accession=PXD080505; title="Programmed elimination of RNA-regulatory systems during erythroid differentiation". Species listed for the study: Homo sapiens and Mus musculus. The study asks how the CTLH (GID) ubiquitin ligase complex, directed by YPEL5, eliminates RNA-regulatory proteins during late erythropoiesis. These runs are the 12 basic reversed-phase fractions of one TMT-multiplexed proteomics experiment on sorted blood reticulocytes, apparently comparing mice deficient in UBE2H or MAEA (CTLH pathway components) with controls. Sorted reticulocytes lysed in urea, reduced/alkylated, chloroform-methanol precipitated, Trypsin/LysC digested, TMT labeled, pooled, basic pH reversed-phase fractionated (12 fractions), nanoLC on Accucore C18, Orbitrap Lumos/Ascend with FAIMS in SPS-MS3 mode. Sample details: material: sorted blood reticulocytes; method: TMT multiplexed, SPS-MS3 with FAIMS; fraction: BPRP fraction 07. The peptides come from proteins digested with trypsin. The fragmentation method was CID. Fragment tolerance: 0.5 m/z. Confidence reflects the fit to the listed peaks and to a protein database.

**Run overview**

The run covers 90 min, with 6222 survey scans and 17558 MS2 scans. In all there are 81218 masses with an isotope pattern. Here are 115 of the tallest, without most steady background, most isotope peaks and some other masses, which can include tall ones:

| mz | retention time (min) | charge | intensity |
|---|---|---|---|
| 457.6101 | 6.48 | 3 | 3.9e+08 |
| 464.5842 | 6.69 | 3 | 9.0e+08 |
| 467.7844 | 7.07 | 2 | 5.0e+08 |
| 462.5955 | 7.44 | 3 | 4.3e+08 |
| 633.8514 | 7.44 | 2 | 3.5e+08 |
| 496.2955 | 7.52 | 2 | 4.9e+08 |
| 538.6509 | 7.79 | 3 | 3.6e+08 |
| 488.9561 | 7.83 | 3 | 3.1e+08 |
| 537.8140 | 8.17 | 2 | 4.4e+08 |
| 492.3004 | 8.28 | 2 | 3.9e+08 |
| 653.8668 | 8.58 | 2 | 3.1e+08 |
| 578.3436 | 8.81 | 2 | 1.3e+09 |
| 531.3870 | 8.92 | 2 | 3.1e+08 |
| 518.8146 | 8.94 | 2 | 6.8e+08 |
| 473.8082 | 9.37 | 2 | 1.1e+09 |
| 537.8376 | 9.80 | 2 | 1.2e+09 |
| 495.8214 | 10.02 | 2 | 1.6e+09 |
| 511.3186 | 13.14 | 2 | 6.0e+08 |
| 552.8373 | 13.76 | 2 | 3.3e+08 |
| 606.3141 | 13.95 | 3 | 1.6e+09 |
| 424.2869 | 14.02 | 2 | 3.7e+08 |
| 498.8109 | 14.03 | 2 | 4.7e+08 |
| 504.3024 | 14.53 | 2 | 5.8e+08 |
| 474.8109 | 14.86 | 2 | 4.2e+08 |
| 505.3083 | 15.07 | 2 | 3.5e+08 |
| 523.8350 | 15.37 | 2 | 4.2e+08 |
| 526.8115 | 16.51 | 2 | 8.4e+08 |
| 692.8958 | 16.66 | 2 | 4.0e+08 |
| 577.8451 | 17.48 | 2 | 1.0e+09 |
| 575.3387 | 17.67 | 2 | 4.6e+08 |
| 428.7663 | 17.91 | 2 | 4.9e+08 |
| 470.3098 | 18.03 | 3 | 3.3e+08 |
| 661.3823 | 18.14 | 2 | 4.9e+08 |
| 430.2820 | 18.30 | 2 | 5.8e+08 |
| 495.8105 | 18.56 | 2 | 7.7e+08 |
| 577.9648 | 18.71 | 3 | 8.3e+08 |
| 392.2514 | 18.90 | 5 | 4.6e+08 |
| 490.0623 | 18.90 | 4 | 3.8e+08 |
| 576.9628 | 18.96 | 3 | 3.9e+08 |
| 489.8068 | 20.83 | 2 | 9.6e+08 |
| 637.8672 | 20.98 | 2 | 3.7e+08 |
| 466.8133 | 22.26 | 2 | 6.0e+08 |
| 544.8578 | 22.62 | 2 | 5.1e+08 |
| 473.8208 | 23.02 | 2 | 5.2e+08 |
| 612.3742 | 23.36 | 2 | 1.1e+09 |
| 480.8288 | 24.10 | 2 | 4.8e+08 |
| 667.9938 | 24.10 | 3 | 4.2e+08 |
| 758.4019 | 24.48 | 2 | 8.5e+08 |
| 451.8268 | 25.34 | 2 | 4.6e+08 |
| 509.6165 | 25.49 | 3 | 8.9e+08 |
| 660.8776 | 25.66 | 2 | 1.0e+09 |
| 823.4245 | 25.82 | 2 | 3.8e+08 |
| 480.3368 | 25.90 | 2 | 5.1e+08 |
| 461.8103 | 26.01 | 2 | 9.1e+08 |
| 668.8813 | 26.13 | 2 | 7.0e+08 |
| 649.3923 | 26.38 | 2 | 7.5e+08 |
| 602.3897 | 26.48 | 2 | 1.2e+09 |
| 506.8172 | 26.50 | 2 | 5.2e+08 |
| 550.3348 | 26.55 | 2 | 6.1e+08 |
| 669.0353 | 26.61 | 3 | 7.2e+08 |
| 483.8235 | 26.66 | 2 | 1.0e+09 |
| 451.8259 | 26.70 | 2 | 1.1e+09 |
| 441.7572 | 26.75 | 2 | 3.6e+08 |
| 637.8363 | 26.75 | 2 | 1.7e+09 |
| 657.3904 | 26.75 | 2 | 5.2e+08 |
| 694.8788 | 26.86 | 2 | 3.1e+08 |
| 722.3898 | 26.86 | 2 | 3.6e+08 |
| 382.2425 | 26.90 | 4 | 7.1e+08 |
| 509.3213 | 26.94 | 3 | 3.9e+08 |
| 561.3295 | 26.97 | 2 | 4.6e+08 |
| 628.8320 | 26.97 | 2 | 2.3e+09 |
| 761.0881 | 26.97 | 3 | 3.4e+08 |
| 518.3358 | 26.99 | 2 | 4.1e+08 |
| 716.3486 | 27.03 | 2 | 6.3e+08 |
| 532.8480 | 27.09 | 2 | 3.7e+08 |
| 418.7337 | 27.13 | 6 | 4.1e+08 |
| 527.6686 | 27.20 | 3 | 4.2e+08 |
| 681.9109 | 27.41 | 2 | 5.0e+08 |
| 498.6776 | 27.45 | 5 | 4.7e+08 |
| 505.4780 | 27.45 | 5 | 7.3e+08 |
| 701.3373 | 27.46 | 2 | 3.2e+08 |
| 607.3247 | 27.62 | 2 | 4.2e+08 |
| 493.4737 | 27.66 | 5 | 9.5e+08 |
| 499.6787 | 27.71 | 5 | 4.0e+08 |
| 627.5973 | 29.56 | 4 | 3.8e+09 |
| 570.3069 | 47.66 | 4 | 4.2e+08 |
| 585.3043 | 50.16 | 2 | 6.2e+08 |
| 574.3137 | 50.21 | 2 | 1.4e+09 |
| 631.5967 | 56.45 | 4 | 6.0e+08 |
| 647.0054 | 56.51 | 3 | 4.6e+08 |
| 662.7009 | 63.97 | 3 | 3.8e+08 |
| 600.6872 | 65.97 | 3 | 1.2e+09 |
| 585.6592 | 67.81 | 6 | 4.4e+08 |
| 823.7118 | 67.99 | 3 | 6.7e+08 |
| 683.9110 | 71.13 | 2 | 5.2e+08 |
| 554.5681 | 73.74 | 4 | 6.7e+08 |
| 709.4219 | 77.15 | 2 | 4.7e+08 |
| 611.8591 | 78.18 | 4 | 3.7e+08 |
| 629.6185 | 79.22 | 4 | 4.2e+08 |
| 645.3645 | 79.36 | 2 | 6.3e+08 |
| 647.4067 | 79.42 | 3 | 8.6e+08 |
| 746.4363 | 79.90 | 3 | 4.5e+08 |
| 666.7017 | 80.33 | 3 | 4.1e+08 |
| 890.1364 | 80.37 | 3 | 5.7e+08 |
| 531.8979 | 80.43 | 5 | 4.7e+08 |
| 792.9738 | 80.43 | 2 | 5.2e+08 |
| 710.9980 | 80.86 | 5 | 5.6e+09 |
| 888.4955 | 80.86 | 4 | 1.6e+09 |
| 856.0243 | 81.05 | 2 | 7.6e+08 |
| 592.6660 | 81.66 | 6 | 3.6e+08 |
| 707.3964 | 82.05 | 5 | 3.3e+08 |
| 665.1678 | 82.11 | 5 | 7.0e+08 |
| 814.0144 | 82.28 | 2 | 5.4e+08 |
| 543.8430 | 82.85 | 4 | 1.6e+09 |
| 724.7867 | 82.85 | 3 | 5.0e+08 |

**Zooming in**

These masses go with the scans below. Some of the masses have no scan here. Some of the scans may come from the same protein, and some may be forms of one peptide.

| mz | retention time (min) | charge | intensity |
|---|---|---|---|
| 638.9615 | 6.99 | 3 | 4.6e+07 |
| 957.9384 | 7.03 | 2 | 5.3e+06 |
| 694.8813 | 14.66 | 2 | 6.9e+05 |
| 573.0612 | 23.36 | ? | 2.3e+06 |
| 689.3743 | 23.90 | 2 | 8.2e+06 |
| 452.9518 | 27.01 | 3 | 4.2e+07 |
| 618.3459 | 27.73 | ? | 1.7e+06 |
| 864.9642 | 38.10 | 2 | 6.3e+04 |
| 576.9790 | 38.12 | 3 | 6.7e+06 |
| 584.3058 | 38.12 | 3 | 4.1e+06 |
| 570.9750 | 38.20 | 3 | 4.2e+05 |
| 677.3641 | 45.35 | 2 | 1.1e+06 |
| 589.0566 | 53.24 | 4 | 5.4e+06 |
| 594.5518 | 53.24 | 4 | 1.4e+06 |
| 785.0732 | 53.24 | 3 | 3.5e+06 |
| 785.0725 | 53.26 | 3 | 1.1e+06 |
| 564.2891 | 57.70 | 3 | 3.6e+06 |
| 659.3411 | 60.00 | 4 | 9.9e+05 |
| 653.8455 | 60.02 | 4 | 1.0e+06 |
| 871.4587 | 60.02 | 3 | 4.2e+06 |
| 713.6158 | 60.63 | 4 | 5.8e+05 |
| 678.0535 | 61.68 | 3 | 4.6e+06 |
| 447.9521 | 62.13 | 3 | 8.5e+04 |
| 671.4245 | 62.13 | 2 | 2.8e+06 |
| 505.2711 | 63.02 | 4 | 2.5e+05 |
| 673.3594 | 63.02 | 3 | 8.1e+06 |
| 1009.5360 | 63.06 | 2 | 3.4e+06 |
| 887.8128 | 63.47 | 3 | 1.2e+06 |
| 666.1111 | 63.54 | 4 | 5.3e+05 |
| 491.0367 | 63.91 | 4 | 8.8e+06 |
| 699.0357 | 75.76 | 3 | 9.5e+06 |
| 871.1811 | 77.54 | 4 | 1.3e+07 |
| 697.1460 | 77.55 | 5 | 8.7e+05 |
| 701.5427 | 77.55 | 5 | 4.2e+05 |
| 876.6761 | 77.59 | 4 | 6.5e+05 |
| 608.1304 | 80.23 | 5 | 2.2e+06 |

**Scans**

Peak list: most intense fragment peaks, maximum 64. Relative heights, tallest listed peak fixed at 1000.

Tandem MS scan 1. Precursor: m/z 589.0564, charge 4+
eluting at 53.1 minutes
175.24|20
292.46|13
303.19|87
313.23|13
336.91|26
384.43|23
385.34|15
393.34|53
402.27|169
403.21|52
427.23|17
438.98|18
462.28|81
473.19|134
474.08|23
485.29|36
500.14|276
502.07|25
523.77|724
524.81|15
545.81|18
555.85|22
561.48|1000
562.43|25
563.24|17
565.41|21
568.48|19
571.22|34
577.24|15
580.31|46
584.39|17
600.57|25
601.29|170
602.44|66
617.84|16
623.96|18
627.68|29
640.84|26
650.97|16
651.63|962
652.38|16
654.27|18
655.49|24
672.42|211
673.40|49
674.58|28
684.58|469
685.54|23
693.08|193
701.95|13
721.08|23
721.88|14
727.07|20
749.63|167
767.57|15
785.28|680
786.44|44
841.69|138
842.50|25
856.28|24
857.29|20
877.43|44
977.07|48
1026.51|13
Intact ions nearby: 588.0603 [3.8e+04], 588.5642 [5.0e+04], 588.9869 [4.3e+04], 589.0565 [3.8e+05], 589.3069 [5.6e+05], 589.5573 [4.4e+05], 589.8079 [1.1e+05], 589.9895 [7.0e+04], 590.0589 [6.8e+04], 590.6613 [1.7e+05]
Assignment: [+229.1629]-C[+57.0215]THWAEGGQGALALAQAVQR
Reliability: 99%
Not ruled out: none found
Protein: C-1-tetrahydrofolate synthase, cytoplasmic (Mthfd1, Q922D8)
Annotated peaks:
y2 303.19
y6^2 336.91
y7^2 393.34
y3 402.27
y3 M+1 403.21
y4 473.19
y4 M+1 474.08
y9^2 485.29
y5 601.29
y5 M+1 602.44
y6 672.42
y6 M+1 673.40
b11^2 693.08
b12^2 749.63
y7 or b13^2 785.28
b14^2 841.69

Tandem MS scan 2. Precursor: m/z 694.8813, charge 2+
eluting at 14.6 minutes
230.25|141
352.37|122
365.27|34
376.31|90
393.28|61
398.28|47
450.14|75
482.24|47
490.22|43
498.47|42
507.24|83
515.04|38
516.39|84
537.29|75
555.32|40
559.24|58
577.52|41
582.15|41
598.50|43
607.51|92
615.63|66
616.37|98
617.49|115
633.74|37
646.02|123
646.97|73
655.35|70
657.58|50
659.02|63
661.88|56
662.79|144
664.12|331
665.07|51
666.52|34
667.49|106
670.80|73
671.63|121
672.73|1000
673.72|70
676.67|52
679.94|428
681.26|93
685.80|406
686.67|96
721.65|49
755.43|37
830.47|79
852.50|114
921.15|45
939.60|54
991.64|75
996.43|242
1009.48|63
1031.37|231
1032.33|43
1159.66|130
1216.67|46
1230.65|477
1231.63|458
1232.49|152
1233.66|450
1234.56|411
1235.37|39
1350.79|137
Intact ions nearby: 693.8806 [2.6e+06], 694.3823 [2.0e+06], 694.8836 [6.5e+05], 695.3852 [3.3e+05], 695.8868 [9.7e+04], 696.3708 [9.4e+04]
Assignment: not identified

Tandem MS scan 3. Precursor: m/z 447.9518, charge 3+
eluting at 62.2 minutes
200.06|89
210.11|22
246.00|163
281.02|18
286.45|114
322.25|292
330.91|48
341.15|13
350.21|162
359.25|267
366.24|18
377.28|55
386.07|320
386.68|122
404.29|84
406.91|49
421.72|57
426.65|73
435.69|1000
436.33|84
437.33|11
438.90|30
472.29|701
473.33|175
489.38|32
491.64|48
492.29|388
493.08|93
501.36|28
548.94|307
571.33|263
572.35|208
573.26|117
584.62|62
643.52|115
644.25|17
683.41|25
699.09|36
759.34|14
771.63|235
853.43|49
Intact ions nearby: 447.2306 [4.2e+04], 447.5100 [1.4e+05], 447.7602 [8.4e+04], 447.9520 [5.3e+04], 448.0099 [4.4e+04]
Assignment: [+229.1629]-VTAAAQVLLAR
Reliability: 99%
Not ruled out: none found
Protein: HECT-type E3 ubiquitin transferase (Herc1, E9PZP8)
Annotated peaks:
y2 246.00
y5^2 286.45
b5^2 322.25
y6^2 350.21
y3 359.25
b6^2 386.68
y8^2 421.72
b7^2 435.69
y4 472.29
b8^2 492.29
b3 501.36
b9^2 548.94
y5 571.33
b10^2 584.62
b5 643.52
b6 771.63
b7-NH3 853.43

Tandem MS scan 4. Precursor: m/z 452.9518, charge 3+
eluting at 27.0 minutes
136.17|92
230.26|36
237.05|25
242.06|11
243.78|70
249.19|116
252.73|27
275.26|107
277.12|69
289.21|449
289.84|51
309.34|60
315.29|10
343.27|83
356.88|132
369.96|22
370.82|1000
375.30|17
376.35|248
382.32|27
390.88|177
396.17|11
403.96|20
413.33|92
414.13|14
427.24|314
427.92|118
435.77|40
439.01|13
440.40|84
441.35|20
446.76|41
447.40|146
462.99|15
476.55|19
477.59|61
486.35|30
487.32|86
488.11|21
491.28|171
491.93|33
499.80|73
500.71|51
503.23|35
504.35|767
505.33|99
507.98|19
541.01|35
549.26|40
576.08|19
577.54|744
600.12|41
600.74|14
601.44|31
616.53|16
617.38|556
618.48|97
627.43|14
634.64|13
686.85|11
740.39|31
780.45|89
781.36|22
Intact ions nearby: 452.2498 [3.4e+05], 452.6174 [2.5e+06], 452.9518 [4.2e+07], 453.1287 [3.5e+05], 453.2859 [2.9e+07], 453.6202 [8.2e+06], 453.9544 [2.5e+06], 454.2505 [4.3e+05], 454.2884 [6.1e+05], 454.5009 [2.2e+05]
Assignment: [+229.1629]-LPHYLQK[+229.1629]
Reliability: 99%
Not ruled out: none found
Protein: CTP synthase 1 (Ctps1, P70698)
Annotated peaks:
Y immonium 136.17
y2^2 252.73
b3^2 289.21
y3^2 309.34
b1 343.27
b4^2 370.82
y1 376.35
y4^2 390.88
b5^2 427.24
b2 440.40
b2 M+1 441.35
y2-H2O 486.35
y2-NH3 487.32
b6^2 491.28
y2 504.35
y2 M+1 505.33
b3 577.54
y3 617.38
y3 M+1 618.48
b4 740.39
y4 780.45
y4 M+1 781.36

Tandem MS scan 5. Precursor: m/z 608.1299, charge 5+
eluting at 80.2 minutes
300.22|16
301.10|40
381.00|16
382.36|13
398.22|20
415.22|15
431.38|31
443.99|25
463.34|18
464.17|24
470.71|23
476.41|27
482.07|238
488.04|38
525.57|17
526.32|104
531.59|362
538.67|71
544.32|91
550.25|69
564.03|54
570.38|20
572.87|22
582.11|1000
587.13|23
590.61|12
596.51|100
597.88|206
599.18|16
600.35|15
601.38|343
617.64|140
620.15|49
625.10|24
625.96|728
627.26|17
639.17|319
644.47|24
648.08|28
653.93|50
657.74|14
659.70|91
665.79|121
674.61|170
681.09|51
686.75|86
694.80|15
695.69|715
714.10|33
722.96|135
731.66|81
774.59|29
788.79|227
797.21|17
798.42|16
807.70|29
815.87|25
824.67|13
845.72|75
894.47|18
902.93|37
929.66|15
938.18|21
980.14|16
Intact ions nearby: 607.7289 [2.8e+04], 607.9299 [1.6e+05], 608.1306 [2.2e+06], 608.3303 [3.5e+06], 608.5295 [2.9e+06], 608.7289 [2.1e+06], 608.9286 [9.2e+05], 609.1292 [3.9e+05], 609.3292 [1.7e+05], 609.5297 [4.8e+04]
Assignment: [+229.1629]-IVGAPMHDLLLWNNATVTTC[+57.0215]HSK[+229.1629]
Reliability: 99%
Not ruled out: none found
Protein: C-1-tetrahydrofolate synthase, cytoplasmic (Mthfd1, Q922D8)
Annotated peaks:
y5^2 431.38
y6^2 or y11-H2O^3 482.07
y7^2 531.59
b4 570.38
y9^2 617.64
b10^2 639.17
y10^2 674.61
b11^2 695.69
y11^2 731.66
b12^2 788.79
b13^2 845.72

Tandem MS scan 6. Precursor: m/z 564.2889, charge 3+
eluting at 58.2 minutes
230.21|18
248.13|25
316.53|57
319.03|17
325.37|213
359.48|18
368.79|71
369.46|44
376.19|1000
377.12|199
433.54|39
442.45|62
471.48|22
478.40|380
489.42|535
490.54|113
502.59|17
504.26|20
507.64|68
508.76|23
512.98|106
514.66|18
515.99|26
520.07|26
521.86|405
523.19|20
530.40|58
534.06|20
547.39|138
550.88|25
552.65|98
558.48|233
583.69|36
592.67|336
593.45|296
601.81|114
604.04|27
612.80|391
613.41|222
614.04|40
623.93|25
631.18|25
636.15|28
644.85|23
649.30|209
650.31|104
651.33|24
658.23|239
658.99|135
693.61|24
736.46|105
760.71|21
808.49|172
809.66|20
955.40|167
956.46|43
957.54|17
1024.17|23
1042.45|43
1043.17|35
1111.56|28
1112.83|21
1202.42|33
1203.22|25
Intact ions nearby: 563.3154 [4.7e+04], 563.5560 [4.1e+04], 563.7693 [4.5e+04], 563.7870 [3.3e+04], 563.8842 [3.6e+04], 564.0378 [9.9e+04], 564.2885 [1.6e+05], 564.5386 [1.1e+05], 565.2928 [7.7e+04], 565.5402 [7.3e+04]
Assignment: [+229.1629]-SDGFGDFSC[+57.0215]LK[+229.1629]
Reliability: 99%
Not ruled out: none found
Protein: Transcriptional repressor NF-X1 (Nfx1, B1AY10)
Annotated peaks:
y3^2 325.37
y4^2 368.79
y1 376.19
y1 M+1 377.12
y5^2 442.45
b7^2 478.40
y2 489.42
y2 M+1 490.54
b8-H2O^2 512.98
b8^2 521.86
precursor-H2O^3 558.48
b9-H2O^2 or y8-H2O^2 592.67
y8^2 or b9^2 601.81
y3 649.30
y3 M+1 650.31
b10^2 658.23
y4 736.46
b6 808.49
b6 M+1 809.66
b7 955.40
b7 M+1 956.46
b8 1042.45

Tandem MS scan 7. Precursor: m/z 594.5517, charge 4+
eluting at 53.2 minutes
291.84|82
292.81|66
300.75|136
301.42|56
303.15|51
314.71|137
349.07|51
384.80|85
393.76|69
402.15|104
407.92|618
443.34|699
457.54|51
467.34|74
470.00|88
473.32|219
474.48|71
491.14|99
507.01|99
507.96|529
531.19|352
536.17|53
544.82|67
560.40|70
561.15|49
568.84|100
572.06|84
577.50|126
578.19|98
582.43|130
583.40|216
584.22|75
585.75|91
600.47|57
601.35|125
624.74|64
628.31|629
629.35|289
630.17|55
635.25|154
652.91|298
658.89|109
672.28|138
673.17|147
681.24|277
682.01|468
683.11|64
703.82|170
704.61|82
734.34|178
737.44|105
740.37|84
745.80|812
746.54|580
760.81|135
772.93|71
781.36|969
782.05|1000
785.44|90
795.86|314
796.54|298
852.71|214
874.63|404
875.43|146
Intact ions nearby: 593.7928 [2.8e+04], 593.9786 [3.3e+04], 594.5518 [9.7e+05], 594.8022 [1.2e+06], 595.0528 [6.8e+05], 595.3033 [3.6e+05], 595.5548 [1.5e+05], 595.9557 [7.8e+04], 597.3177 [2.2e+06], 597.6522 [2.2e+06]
Assignment: unidentified

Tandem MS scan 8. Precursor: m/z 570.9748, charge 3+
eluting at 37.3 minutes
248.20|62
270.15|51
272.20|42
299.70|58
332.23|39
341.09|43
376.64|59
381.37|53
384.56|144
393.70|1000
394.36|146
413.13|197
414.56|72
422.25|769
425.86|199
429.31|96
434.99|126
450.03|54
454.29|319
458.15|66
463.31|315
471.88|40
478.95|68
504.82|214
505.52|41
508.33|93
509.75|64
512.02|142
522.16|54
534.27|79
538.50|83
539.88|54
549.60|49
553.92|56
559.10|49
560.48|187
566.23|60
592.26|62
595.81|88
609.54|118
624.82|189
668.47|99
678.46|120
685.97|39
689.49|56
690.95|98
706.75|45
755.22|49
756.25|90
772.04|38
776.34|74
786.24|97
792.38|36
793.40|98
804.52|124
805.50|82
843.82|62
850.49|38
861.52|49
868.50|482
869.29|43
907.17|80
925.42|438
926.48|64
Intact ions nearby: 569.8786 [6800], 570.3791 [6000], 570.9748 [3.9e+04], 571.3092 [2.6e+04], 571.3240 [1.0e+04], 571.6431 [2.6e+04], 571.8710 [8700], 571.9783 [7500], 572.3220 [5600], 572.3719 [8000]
Assignment: [+229.1629]-AFSGYLGPD[-18.0106]ESK[+229.1629]
Reliability: 65%
Not ruled out: [+229.1629]-AFSGYLGPDE[-18.0106]SK[+229.1629] 20%
Protein: S-formylglutathione hydrolase (Esd, Q9R0P3)
Annotated peaks, taking the likeliest candidate:
y5^2 393.70
y6^2 422.25
b6-H2O^2 425.86
b6^2 434.99
b7-H2O^2 454.29
y2 463.31
y7^2 478.95
b8^2 512.02
y8^2 or b9^2 560.48
b10^2 624.82
b11^2 668.47
y4 689.49
b5 755.22
y5 786.24
b6 868.50
b7 925.42
b7 M+1 926.48

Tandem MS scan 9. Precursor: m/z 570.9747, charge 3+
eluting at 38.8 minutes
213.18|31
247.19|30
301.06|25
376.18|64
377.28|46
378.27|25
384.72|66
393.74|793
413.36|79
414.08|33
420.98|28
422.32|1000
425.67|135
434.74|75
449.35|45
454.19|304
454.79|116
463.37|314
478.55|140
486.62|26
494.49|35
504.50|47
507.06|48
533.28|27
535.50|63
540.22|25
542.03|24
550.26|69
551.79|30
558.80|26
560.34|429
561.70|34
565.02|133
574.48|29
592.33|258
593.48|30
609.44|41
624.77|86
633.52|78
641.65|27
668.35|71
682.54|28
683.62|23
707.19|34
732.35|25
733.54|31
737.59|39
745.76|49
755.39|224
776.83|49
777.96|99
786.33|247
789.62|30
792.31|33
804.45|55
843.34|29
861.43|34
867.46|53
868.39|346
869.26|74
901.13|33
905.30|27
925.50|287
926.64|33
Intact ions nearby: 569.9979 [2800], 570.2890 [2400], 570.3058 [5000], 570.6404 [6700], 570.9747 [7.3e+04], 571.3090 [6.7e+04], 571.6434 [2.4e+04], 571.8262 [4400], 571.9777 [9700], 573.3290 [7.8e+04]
Assignment: [+229.1629]-AFSGYLGPD[-18.0106]ESK[+229.1629]
Reliability: 65%
Not ruled out: [+229.1629]-AFSGYLGPDE[-18.0106]SK[+229.1629] 15%
Protein: S-formylglutathione hydrolase (Esd, Q9R0P3)
Annotated peaks, taking the likeliest candidate:
b1 301.06
y1 376.18
y5^2 393.74
y6^2 422.32
b6-H2O^2 425.67
b7-H2O^2 454.19
y2 or b7^2 463.37
y7^2 478.55
y8^2 or b9^2 560.34
precursor-H2O^3 565.02
y3 or b4 592.33
b10^2 624.77
b5 755.39
y5 786.33
y6 843.34
b6 868.39
b6 M+1 869.26
b7 925.50
b7 M+1 926.64

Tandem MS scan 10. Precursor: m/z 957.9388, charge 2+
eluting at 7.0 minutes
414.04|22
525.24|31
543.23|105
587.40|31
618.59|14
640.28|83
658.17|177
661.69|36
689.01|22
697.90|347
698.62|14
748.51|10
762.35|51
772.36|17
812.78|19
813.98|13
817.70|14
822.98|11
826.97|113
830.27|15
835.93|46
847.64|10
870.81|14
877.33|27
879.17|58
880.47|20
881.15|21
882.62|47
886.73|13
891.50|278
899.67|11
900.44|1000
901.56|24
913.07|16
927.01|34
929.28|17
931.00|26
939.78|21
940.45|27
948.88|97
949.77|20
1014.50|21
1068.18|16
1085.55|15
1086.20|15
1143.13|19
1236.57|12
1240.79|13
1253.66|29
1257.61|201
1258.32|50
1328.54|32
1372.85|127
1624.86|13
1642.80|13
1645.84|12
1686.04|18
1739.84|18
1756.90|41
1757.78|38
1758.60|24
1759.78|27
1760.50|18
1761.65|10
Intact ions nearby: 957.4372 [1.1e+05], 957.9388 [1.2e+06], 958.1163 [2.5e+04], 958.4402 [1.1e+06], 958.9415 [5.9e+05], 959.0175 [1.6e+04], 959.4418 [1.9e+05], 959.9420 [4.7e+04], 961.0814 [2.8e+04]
Assignment: [+229.1629]-K[+229.1629]GQGGAGAGDDEEED + a sodium ion in place of a proton (+21.982 Da) (site open)
Reliability: 90%
Not ruled out: none found
Protein: Small ribosomal subunit protein uS4 (Rps9, Q6ZWN5)
Annotated peaks:
y3 414.04
y4-H2O 525.24
y4 543.23
b1 587.40
y5-H2O 640.28
y5 658.17
precursor-H2O^2 948.88
b7 1014.50
b10 1257.61
y14 1328.54
b11 1372.85

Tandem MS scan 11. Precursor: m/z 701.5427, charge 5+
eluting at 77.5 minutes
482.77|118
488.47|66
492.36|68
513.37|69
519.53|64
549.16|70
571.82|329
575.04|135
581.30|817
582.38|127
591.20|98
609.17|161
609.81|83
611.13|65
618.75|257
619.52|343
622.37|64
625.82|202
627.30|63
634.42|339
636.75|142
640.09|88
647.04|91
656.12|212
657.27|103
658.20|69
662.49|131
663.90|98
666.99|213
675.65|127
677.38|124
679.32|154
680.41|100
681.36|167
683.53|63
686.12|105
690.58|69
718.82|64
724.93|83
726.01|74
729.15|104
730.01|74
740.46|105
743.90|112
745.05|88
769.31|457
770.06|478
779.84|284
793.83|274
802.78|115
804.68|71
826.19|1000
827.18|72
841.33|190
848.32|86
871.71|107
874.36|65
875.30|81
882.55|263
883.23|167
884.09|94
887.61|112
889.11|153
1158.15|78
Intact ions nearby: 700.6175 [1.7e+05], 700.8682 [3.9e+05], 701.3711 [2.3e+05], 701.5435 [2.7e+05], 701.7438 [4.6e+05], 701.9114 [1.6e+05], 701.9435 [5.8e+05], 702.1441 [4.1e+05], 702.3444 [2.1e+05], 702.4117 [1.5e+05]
Assignment: [+229.1629]-VALMGGSHGGFLSC[+57.0215]HLIGQYPETYSAC[+57.0215]IAR with a sodium ion in place of a proton (+21.982 Da); the site is not settled
Reliability: 90%
Not ruled out: none found
Protein: Acylamino-acid-releasing enzyme (Apeh, Q8R146)
Annotated peaks:
b3 513.37
b15^3 581.30
b11^2 622.37
y16^3 634.42
y6 677.38
b5-H2O 683.53
b6-H2O 740.46
y13^2 769.31
y14^2 826.19
y15^2 882.55
b20^2 1158.15

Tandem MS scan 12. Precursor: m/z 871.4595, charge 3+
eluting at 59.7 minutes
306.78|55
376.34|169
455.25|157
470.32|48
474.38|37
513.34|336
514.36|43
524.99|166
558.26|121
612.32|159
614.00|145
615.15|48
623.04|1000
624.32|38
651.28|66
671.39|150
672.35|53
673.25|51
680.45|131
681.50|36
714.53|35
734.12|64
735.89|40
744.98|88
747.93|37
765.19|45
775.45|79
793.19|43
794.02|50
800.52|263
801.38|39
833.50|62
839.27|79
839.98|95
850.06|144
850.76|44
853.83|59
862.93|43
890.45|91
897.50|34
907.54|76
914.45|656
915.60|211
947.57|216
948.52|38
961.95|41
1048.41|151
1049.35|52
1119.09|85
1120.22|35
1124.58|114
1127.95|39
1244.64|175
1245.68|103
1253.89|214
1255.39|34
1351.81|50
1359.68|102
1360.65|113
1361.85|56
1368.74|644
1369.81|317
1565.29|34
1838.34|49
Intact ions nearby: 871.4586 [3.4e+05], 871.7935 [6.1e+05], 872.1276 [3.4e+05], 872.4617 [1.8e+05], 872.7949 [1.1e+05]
Assignment: [+229.1629]-QAEIENPLEDPVTGDYVHK[+229.1629]
Reliability: 99%
Not ruled out: none found
Protein: V-type proton ATPase 116 kDa subunit a 1 (Atp6v0a1, Q9Z1G4)
Annotated peaks:
y3^2 306.78
y1 376.34
y6^2 474.38
y2 513.34
y2 M+1 514.36
y7^2 524.99
b3 558.26
y3 612.32
y9-H2O^2 614.00
y9^2 623.04
b4 671.39
b4 M+1 672.35
y10^2 680.45
y11-H2O^2 735.89
y11^2 744.98
y4 775.45
b5 800.52
b13^2 833.50
y13^2 850.06
y5 890.45
b6-NH3 897.50
b6 914.45
b6 M+1 915.60
y6 947.57
y6 M+1 948.52
y7 1048.41
y7 M+1 1049.35
b18^2 or y18-H2O^2 1119.09
b8 1124.58
y18^2 1127.95
y9 1244.64
y9 M+1 1245.68
y10 1359.68
b10 1368.74
b10 M+1 1369.81

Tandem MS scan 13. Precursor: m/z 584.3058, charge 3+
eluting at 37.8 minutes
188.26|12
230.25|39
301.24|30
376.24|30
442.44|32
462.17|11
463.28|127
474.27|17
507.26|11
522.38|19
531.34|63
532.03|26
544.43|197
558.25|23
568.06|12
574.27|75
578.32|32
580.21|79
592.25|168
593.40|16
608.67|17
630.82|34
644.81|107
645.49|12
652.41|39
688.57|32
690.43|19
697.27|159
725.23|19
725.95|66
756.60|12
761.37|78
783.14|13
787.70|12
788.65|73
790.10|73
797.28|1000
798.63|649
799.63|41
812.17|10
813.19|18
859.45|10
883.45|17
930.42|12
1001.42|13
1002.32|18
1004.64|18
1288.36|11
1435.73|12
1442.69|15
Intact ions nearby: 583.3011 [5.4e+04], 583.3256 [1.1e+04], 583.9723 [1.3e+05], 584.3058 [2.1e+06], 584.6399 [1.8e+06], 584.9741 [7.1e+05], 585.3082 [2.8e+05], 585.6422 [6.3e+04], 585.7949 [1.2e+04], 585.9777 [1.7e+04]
Assignment: [+229.1629]-AFSGYLGPDESK[+229.1629] with a sodium ion in place of a proton (+21.982 Da) (unlocalised)
Reliability: 90%
Not ruled out: none found
Protein: S-formylglutathione hydrolase (Esd, Q9R0P3)
Annotated peaks:
b1 301.24
y1 376.24
y6^2 442.44
y2 463.28
precursor-H2O^3 578.32
y3 or b4 592.25
b10^2 644.81
y10^2 652.41
b11^2 688.57
y11^2 725.95
y6 883.45

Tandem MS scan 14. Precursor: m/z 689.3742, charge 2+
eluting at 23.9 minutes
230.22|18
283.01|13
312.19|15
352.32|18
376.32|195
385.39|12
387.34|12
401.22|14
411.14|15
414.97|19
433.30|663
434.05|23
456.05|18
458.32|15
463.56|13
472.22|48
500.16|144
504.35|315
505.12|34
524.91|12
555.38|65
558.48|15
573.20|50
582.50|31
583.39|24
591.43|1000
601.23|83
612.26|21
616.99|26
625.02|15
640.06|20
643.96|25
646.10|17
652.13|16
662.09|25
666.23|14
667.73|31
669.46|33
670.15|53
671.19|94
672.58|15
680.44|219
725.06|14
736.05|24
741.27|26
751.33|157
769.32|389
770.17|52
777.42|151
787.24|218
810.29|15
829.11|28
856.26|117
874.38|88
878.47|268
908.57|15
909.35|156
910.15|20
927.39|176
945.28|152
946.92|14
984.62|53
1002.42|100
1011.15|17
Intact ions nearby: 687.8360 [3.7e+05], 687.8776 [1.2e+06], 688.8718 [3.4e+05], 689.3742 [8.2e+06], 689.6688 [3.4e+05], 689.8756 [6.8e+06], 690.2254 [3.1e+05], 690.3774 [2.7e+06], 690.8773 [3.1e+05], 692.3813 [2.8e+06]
Assignment: DVDGLTSVSAGK[+229.1629]
Reliability: 99%
Not ruled out: none found
Protein: C-1-tetrahydrofolate synthase, cytoplasmic (Mthfd1, Q922D8)
Annotated peaks:
y1 376.32
y2 433.30
a5 472.22
b5 500.16
y3 504.35
y10^2 582.50
y4 591.43
b6 601.23
b7-H2O 670.15
precursor-H2O^2 680.44
b8-H2O 769.32
b8-H2O M+1 770.17
y6 777.42
b8 787.24
b9 874.38
y7 878.47
b10-H2O 927.39
b10 945.28
b11 1002.42

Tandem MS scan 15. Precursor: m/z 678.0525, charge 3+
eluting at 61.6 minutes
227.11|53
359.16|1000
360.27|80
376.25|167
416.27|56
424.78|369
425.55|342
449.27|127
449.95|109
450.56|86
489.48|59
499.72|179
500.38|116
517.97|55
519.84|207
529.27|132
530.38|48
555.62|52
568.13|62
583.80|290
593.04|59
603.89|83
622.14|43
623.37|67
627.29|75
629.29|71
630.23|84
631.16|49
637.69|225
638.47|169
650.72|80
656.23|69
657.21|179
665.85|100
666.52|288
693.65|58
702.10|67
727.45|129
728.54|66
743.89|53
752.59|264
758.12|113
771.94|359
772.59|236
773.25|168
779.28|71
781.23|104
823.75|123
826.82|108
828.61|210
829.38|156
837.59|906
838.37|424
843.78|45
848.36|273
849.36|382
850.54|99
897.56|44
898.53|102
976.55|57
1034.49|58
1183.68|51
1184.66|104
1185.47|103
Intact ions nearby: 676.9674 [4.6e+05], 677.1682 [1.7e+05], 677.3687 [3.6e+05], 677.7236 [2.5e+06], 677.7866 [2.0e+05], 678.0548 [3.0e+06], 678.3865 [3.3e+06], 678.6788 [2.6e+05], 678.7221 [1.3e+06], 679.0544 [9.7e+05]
Assignment: [+229.1629]-GDILVVATGQ[+0.9840]PEM[+15.9949]VK[+229.1629]
Reliability: 90%
Not ruled out: none found
Protein: C-1-tetrahydrofolate synthase, cytoplasmic (Mthfd1, Q922D8)
Annotated peaks:
y1-NH3 359.16
y1-NH3 M+1 360.27
y1 376.25
y5^2 424.78
b7^2 449.27
y6^2 489.48
b8^2 499.72
y7^2 517.97
y8^2 568.13
b10-H2O^2 583.80
b10^2 593.04
y9^2 603.89
b5 727.45
b5 M+1 728.54
y5 848.36
b7 897.56
y7 1034.49
b10 1184.66

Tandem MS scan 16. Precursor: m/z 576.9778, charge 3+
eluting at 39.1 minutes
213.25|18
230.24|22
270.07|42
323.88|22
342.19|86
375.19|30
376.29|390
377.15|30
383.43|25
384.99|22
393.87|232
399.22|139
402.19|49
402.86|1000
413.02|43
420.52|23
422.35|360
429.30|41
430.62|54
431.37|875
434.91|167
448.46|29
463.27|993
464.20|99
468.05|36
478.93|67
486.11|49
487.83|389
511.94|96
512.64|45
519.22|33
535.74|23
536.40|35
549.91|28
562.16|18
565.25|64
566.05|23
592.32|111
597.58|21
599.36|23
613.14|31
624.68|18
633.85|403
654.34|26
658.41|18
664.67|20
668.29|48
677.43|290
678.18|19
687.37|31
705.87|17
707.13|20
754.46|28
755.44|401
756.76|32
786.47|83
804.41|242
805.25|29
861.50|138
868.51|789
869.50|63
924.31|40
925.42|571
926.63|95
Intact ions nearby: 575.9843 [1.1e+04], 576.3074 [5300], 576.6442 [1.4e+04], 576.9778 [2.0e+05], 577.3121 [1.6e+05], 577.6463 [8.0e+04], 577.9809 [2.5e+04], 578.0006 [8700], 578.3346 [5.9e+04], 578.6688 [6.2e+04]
Compared with scan 13, this peptide measures about 21.98 Da lighter. The peaks in common include that scan's y1 and y2. Shifted by that mass, divided by the ion's charge: that scan's b10^2 to 633.85, b11^2 to 677.43, y6 to 861.50, y6^2 to 431.37.
Assignment: [+229.1629]-AFSGYLGPDESK[+229.1629]
Reliability: 99%
Not ruled out: none found
Protein: S-formylglutathione hydrolase (Esd, Q9R0P3)
Annotated peaks:
y1 376.29
y1 M+1 377.15
y5^2 402.86
y6-H2O^2 422.35
y6^2 431.37
b6^2 434.91
y2 463.27
y2 M+1 464.20
y7^2 487.83
b8^2 511.94
y3 or b4 592.32
b10^2 633.85
b11^2 677.43
b5 755.44
y5-H2O 786.47
y5 804.41
y5 M+1 805.25
y6 861.50
b6 868.51
b6 M+1 869.50
b7 925.42

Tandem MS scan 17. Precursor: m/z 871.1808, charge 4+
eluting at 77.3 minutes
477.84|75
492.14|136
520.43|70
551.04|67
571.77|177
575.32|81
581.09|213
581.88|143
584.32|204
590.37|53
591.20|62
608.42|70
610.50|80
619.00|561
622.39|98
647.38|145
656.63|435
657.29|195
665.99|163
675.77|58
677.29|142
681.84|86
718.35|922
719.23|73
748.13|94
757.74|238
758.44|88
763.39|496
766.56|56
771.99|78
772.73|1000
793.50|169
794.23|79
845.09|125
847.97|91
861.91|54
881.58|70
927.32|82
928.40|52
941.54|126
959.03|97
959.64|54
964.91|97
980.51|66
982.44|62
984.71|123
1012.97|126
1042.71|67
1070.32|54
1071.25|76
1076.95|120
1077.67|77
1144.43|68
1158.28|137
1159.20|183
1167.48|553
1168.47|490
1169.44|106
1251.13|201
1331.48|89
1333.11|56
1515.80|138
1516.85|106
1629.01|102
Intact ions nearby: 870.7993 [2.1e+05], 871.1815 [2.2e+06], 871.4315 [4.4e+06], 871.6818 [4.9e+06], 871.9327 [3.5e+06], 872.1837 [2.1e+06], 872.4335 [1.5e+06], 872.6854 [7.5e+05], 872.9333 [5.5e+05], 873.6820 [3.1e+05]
Compared with scan 11, this peptide measures about 21.98 Da lighter. Shared peaks include that scan's b11^2, b15^3, b20^2 and y6.
Assignment: [+229.1629]-VALMGGSHGGFLSC[+57.0215]HLIGQYPETYSAC[+57.0215]IAR
Reliability: 99%
Not ruled out: none found
Protein: Acylamino-acid-releasing enzyme (Apeh, Q8R146)
Annotated peaks:
b8^2 492.14
b9^2 520.43
b15^3 581.09
y10^2 584.32
y5 590.37
b16^3 619.00
b11^2 622.39
b17^3 656.63
y11^2 665.99
y6 677.29
b19^3 718.35
b6 758.44
b20^3 772.73
b22^3 847.97
b15-H2O^2 861.91
b23^3 881.58
b16^2 927.32
y8 941.54
b25^3 964.91
b8 982.44
b18^2 1012.97
y9 1070.32
b19^2 1076.95
b20^2 1158.28
y10 1167.48
y10 M+1 1168.47
y13 1515.80
y13 M+1 1516.85

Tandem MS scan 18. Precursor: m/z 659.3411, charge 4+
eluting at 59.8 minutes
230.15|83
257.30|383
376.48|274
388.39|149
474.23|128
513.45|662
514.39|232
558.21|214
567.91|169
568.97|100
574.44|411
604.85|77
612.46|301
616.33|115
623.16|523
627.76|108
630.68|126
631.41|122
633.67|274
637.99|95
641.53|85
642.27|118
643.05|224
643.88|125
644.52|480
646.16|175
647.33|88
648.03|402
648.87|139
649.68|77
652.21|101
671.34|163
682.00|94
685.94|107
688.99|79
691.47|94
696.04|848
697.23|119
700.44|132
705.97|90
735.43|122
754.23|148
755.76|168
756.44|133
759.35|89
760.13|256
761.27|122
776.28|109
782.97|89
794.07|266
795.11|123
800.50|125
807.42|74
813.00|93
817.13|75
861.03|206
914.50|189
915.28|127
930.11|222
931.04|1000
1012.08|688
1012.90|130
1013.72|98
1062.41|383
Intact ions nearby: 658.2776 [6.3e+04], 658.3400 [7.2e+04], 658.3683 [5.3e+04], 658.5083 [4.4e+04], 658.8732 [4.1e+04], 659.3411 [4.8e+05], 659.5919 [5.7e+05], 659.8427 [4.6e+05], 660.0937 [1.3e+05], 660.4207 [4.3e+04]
Compared with scan 12, this peptide measures about 21.98 Da heavier. Recurring here: scan 12's b3, b4, b5, b6, y1, y2, y3 and y9^2. Shifted by that mass, divided by the ion's charge: scan 12's y11^2 to 755.76, y13^2 to 861.03.
Assignment: [+229.1629]-QAEIENPLEDPVTGDYVHK[+229.1629] with a sodium ion in place of a proton (+21.982 Da); the site is not settled
Reliability: 90%
Not ruled out: none found
Protein: V-type proton ATPase 116 kDa subunit a 1 (Atp6v0a1, Q9Z1G4)
Annotated peaks:
y2^2 257.30
y1 376.48
y4^2 388.39
y2 513.45
y2 M+1 514.39
b3 558.21
y13^3 or y8^2 574.44
y3 612.46
y9^2 623.16
b4 671.34
b10^2 696.04
y11^2 755.76
b12^2 794.07
b5 800.50
y13^2 861.03
b6 914.50
b16^2 1012.08

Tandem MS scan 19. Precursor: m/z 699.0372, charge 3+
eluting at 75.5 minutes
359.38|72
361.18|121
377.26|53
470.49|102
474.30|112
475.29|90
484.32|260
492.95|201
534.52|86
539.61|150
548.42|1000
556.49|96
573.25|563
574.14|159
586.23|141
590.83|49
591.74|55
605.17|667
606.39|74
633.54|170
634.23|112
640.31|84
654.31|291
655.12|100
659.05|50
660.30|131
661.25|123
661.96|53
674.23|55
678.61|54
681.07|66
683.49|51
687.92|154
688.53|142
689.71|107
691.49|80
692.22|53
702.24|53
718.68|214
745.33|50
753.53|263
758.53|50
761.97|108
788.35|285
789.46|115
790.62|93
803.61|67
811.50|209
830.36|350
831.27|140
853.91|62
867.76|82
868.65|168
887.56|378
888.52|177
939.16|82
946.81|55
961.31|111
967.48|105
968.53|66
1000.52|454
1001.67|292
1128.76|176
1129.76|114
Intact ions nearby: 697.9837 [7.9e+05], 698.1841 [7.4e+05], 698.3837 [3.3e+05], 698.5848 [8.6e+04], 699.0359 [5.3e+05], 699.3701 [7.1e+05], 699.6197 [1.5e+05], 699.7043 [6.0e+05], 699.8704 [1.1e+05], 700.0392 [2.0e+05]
Assignment: [+229.1629]-EVDEQHQLVQWLWR
Reliability: 99%
Not ruled out: none found
Protein: HECT-type E3 ubiquitin transferase (Herc1, E9PZP8)
Annotated peaks:
y2 361.18
y3 474.30
b6^2 484.32
b7^2 548.42
b3 573.25
b3 M+1 574.14
b8^2 605.17
y9^2 633.54
b9^2 654.31
y4 660.30
b4 702.24
y11^2 761.97
y5 788.35
y5 M+1 789.46
b11^2 811.50
b5 830.36
b5 M+1 831.27
y6 887.56
y6 M+1 888.52
b6 967.48
b6 M+1 968.53
y7 1000.52
y7 M+1 1001.67

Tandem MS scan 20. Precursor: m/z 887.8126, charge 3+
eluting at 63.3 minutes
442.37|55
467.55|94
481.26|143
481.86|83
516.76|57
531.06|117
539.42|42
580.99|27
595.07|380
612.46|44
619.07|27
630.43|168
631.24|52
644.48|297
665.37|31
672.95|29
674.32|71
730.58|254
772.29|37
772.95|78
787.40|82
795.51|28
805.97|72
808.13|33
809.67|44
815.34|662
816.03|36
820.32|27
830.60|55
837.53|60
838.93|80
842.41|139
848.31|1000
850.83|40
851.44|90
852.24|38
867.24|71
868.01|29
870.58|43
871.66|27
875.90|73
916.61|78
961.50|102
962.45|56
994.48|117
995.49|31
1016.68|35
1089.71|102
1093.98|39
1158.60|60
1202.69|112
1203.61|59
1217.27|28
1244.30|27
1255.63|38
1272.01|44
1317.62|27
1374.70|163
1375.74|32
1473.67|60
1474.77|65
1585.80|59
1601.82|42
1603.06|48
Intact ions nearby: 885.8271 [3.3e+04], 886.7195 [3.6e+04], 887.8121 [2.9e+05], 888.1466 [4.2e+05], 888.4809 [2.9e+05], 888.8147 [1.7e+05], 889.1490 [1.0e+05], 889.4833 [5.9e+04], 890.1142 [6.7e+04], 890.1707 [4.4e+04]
Assignment: [+229.1629]-VLSTPPHVQVGDIQMRPTEQVT
Reliability: 98%
Not ruled out: none found
Protein: Dehydrogenase/reductase SDR family member 11 (Dhrs11, Q3U0B3)
Annotated peaks:
b2 442.37
b7^2 or y8^2 481.26
b8^2 531.06
b9^2 595.07
b4-H2O 612.46
b4 630.43
b4 M+1 631.24
b10^2 644.48
b11^2 672.95
y6 674.32
b12^2 730.58
b13^2 787.40
b20^3 815.34
y7 830.60
b21^3 848.31
b15^2 916.61
y8 961.50
y8 M+1 962.45
b16^2 994.48
y18^2 1016.68
y9 1089.71
y10 1202.69
y10 M+1 1203.61
y11 1317.62
y12 1374.70
y12 M+1 1375.74
y13 1473.67
y13 M+1 1474.77
y14 1601.82

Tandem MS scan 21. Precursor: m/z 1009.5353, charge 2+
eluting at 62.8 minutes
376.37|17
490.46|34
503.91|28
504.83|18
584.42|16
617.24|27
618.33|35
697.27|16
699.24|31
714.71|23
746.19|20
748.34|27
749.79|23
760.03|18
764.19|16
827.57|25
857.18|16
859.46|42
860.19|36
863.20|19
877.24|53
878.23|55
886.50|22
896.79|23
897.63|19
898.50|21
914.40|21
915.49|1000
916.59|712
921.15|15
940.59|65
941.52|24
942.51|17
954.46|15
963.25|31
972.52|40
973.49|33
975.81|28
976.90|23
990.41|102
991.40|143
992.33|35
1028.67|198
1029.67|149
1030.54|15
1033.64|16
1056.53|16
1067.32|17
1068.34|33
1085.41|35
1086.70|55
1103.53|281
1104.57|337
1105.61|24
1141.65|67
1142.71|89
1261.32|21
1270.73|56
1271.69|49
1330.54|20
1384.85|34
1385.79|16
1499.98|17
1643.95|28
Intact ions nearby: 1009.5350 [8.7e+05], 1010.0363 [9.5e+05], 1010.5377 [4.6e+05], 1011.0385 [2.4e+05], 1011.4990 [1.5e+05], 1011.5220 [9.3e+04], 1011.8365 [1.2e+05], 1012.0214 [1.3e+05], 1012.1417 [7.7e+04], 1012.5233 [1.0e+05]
Assignment: IYGADDIELLPEAQNK[+229.1629]
Reliability: 99%
Not ruled out: none found
Protein: C-1-tetrahydrofolate synthase, cytoplasmic (Mthfd1, Q922D8)
Annotated peaks:
y2 490.46
b6-H2O 617.24
y3 618.33
b7 748.34
b8-H2O 859.46
b8 877.24
y6-NH3 898.50
y6 915.49
y6 M+1 916.59
b9-H2O 972.52
b9 990.41
y7 1028.67
y7 M+1 1029.67
b10 1103.53
y8 1141.65
y9 1270.73
y9 M+1 1271.69

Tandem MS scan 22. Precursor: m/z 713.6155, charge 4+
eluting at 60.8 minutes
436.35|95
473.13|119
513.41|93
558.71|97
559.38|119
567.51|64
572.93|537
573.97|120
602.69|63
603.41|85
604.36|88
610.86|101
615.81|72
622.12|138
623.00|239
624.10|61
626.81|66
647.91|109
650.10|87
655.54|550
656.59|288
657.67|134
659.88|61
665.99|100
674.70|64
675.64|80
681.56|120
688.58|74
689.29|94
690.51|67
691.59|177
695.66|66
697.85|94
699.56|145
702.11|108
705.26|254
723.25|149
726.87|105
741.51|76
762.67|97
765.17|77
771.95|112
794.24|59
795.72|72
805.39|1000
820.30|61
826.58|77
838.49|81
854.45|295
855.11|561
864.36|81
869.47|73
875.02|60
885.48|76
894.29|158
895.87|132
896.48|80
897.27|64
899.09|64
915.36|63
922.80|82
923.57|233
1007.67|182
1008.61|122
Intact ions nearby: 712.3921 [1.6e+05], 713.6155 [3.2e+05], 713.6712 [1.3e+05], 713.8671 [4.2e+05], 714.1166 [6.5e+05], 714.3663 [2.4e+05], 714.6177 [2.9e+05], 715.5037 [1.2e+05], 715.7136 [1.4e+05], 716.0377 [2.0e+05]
Assignment: unassigned

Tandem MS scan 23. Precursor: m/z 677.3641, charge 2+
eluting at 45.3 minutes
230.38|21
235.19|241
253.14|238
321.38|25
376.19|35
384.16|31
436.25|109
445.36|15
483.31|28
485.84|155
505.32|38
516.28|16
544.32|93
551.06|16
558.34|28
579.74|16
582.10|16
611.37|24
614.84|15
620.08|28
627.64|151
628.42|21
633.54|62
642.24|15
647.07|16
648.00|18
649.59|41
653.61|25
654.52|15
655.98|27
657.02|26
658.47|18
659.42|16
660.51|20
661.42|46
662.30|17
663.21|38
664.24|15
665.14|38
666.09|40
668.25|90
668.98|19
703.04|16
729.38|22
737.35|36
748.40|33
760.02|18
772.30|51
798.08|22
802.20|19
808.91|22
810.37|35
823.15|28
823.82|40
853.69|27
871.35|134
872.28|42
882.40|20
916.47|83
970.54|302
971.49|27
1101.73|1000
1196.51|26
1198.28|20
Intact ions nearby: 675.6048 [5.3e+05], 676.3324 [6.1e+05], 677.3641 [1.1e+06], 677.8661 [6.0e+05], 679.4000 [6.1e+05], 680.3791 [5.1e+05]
Assignment: [+229.1629]-SQVPMVVMPH
Reliability: 99%
Not ruled out: none found
Protein: Acylamino-acid-releasing enzyme (Apeh, Q8R146)
Annotated peaks:
y2-H2O 235.19
y2 253.14
y3 384.16
y4 483.31
b3 544.32
precursor-H2O^2 668.25
b5 772.30
y7 810.37
b6 871.35
b6 M+1 872.28
b7 970.54
b7 M+1 971.49
b8 1101.73

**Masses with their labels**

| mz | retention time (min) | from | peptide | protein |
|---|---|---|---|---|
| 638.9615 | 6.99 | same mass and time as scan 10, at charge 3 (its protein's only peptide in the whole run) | [+229.1629]-K[+229.1629]GQGGAGAGDDEEED and a sodium ion in place of a proton (+21.982 Da), position not fixed by the fragments | Rps9 (rests on one peptide) |
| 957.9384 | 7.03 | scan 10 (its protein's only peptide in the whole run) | [+229.1629]-K[+229.1629]GQGGAGAGDDEEED plus a sodium ion in place of a proton (+21.982 Da), site not determined | Rps9 (rests on one peptide) |
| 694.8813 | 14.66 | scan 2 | unknown | - |
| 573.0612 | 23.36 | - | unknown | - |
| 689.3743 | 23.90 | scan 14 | DVDGLTSVSAGK[+229.1629] | Mthfd1 |
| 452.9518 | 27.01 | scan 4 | [+229.1629]-LPHYLQK[+229.1629] | Ctps1 |
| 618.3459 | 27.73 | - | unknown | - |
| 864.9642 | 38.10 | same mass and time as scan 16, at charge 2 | [+229.1629]-AFSGYLGPDESK[+229.1629] | Esd |
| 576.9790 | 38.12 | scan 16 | [+229.1629]-AFSGYLGPDESK[+229.1629] | Esd |
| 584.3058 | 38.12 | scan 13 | [+229.1629]-AFSGYLGPDESK[+229.1629] and a sodium ion in place of a proton (+21.982 Da), position not fixed by the fragments | Esd |
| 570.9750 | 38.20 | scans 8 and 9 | [+229.1629]-AFSGYLGPD[-18.0106]ESK[+229.1629] (site uncertain) | Esd |
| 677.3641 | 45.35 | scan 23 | [+229.1629]-SQVPMVVMPH | Apeh |
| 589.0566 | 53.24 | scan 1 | [+229.1629]-C[+57.0215]THWAEGGQGALALAQAVQR | Mthfd1 |
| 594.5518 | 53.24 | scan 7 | unknown | - |
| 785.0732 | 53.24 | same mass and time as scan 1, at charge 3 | [+229.1629]-C[+57.0215]THWAEGGQGALALAQAVQR | Mthfd1 |
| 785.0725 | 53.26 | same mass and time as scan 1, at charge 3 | [+229.1629]-C[+57.0215]THWAEGGQGALALAQAVQR | Mthfd1 |
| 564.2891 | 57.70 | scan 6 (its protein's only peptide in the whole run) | [+229.1629]-SDGFGDFSC[+57.0215]LK[+229.1629] | Nfx1 (rests on one peptide) |
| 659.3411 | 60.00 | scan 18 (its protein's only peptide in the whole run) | [+229.1629]-QAEIENPLEDPVTGDYVHK[+229.1629] with a sodium ion in place of a proton (+21.982 Da); the site is not settled | Atp6v0a1 (rests on one peptide) |
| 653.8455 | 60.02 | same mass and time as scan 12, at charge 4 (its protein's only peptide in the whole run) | [+229.1629]-QAEIENPLEDPVTGDYVHK[+229.1629] | Atp6v0a1 (rests on one peptide) |
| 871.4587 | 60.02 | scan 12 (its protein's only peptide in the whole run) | [+229.1629]-QAEIENPLEDPVTGDYVHK[+229.1629] | Atp6v0a1 (rests on one peptide) |
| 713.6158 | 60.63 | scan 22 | unknown | - |
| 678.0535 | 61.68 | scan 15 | [+229.1629]-GDILVVATGQ[+0.9840]PEM[+15.9949]VK[+229.1629] | Mthfd1 |
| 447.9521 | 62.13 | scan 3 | [+229.1629]-VTAAAQVLLAR | Herc1 |
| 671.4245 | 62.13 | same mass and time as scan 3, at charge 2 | [+229.1629]-VTAAAQVLLAR | Herc1 |
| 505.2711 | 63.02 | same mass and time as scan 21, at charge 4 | IYGADDIELLPEAQNK[+229.1629] | Mthfd1 |
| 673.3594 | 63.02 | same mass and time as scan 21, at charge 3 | IYGADDIELLPEAQNK[+229.1629] | Mthfd1 |
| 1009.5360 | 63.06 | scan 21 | IYGADDIELLPEAQNK[+229.1629] | Mthfd1 |
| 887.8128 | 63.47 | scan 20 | [+229.1629]-VLSTPPHVQVGDIQMRPTEQVT | Dhrs11 |
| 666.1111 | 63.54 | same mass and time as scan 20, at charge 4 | [+229.1629]-VLSTPPHVQVGDIQMRPTEQVT | Dhrs11 |
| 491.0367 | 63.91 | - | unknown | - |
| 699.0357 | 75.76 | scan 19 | [+229.1629]-EVDEQHQLVQWLWR | Herc1 |
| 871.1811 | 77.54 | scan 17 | [+229.1629]-VALMGGSHGGFLSC[+57.0215]HLIGQYPETYSAC[+57.0215]IAR | Apeh |
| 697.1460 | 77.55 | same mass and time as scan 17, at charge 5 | [+229.1629]-VALMGGSHGGFLSC[+57.0215]HLIGQYPETYSAC[+57.0215]IAR | Apeh |
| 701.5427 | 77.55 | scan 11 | [+229.1629]-VALMGGSHGGFLSC[+57.0215]HLIGQYPETYSAC[+57.0215]IAR with a sodium ion in place of a proton (+21.982 Da); the site is not settled | Apeh |
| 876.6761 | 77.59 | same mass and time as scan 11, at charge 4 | [+229.1629]-VALMGGSHGGFLSC[+57.0215]HLIGQYPETYSAC[+57.0215]IAR and a sodium ion in place of a proton (+21.982 Da), position not fixed by the fragments | Apeh |
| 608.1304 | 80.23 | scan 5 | [+229.1629]-IVGAPMHDLLLWNNATVTTC[+57.0215]HSK[+229.1629] | Mthfd1 |

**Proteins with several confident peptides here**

- Scans 1, 5, 14, 15 and 21: 5 peptides of C-1-tetrahydrofolate synthase, cytoplasmic (Mthfd1, Q922D8). These scans cover residues 123-134, 176-198, 209-223, 785-804 and 833-848 of its 935 residues.
- Scans 3 and 19: 2 peptides of HECT-type E3 ubiquitin transferase (Herc1, E9PZP8). These scans cover residues 3175-3185 and 4744-4757 of its 4859 residues.
- Scans 11, 17 and 23: 2 peptides of Acylamino-acid-releasing enzyme (Apeh, Q8R146). These scans cover residues 498-507 and 581-610 of its 732 residues.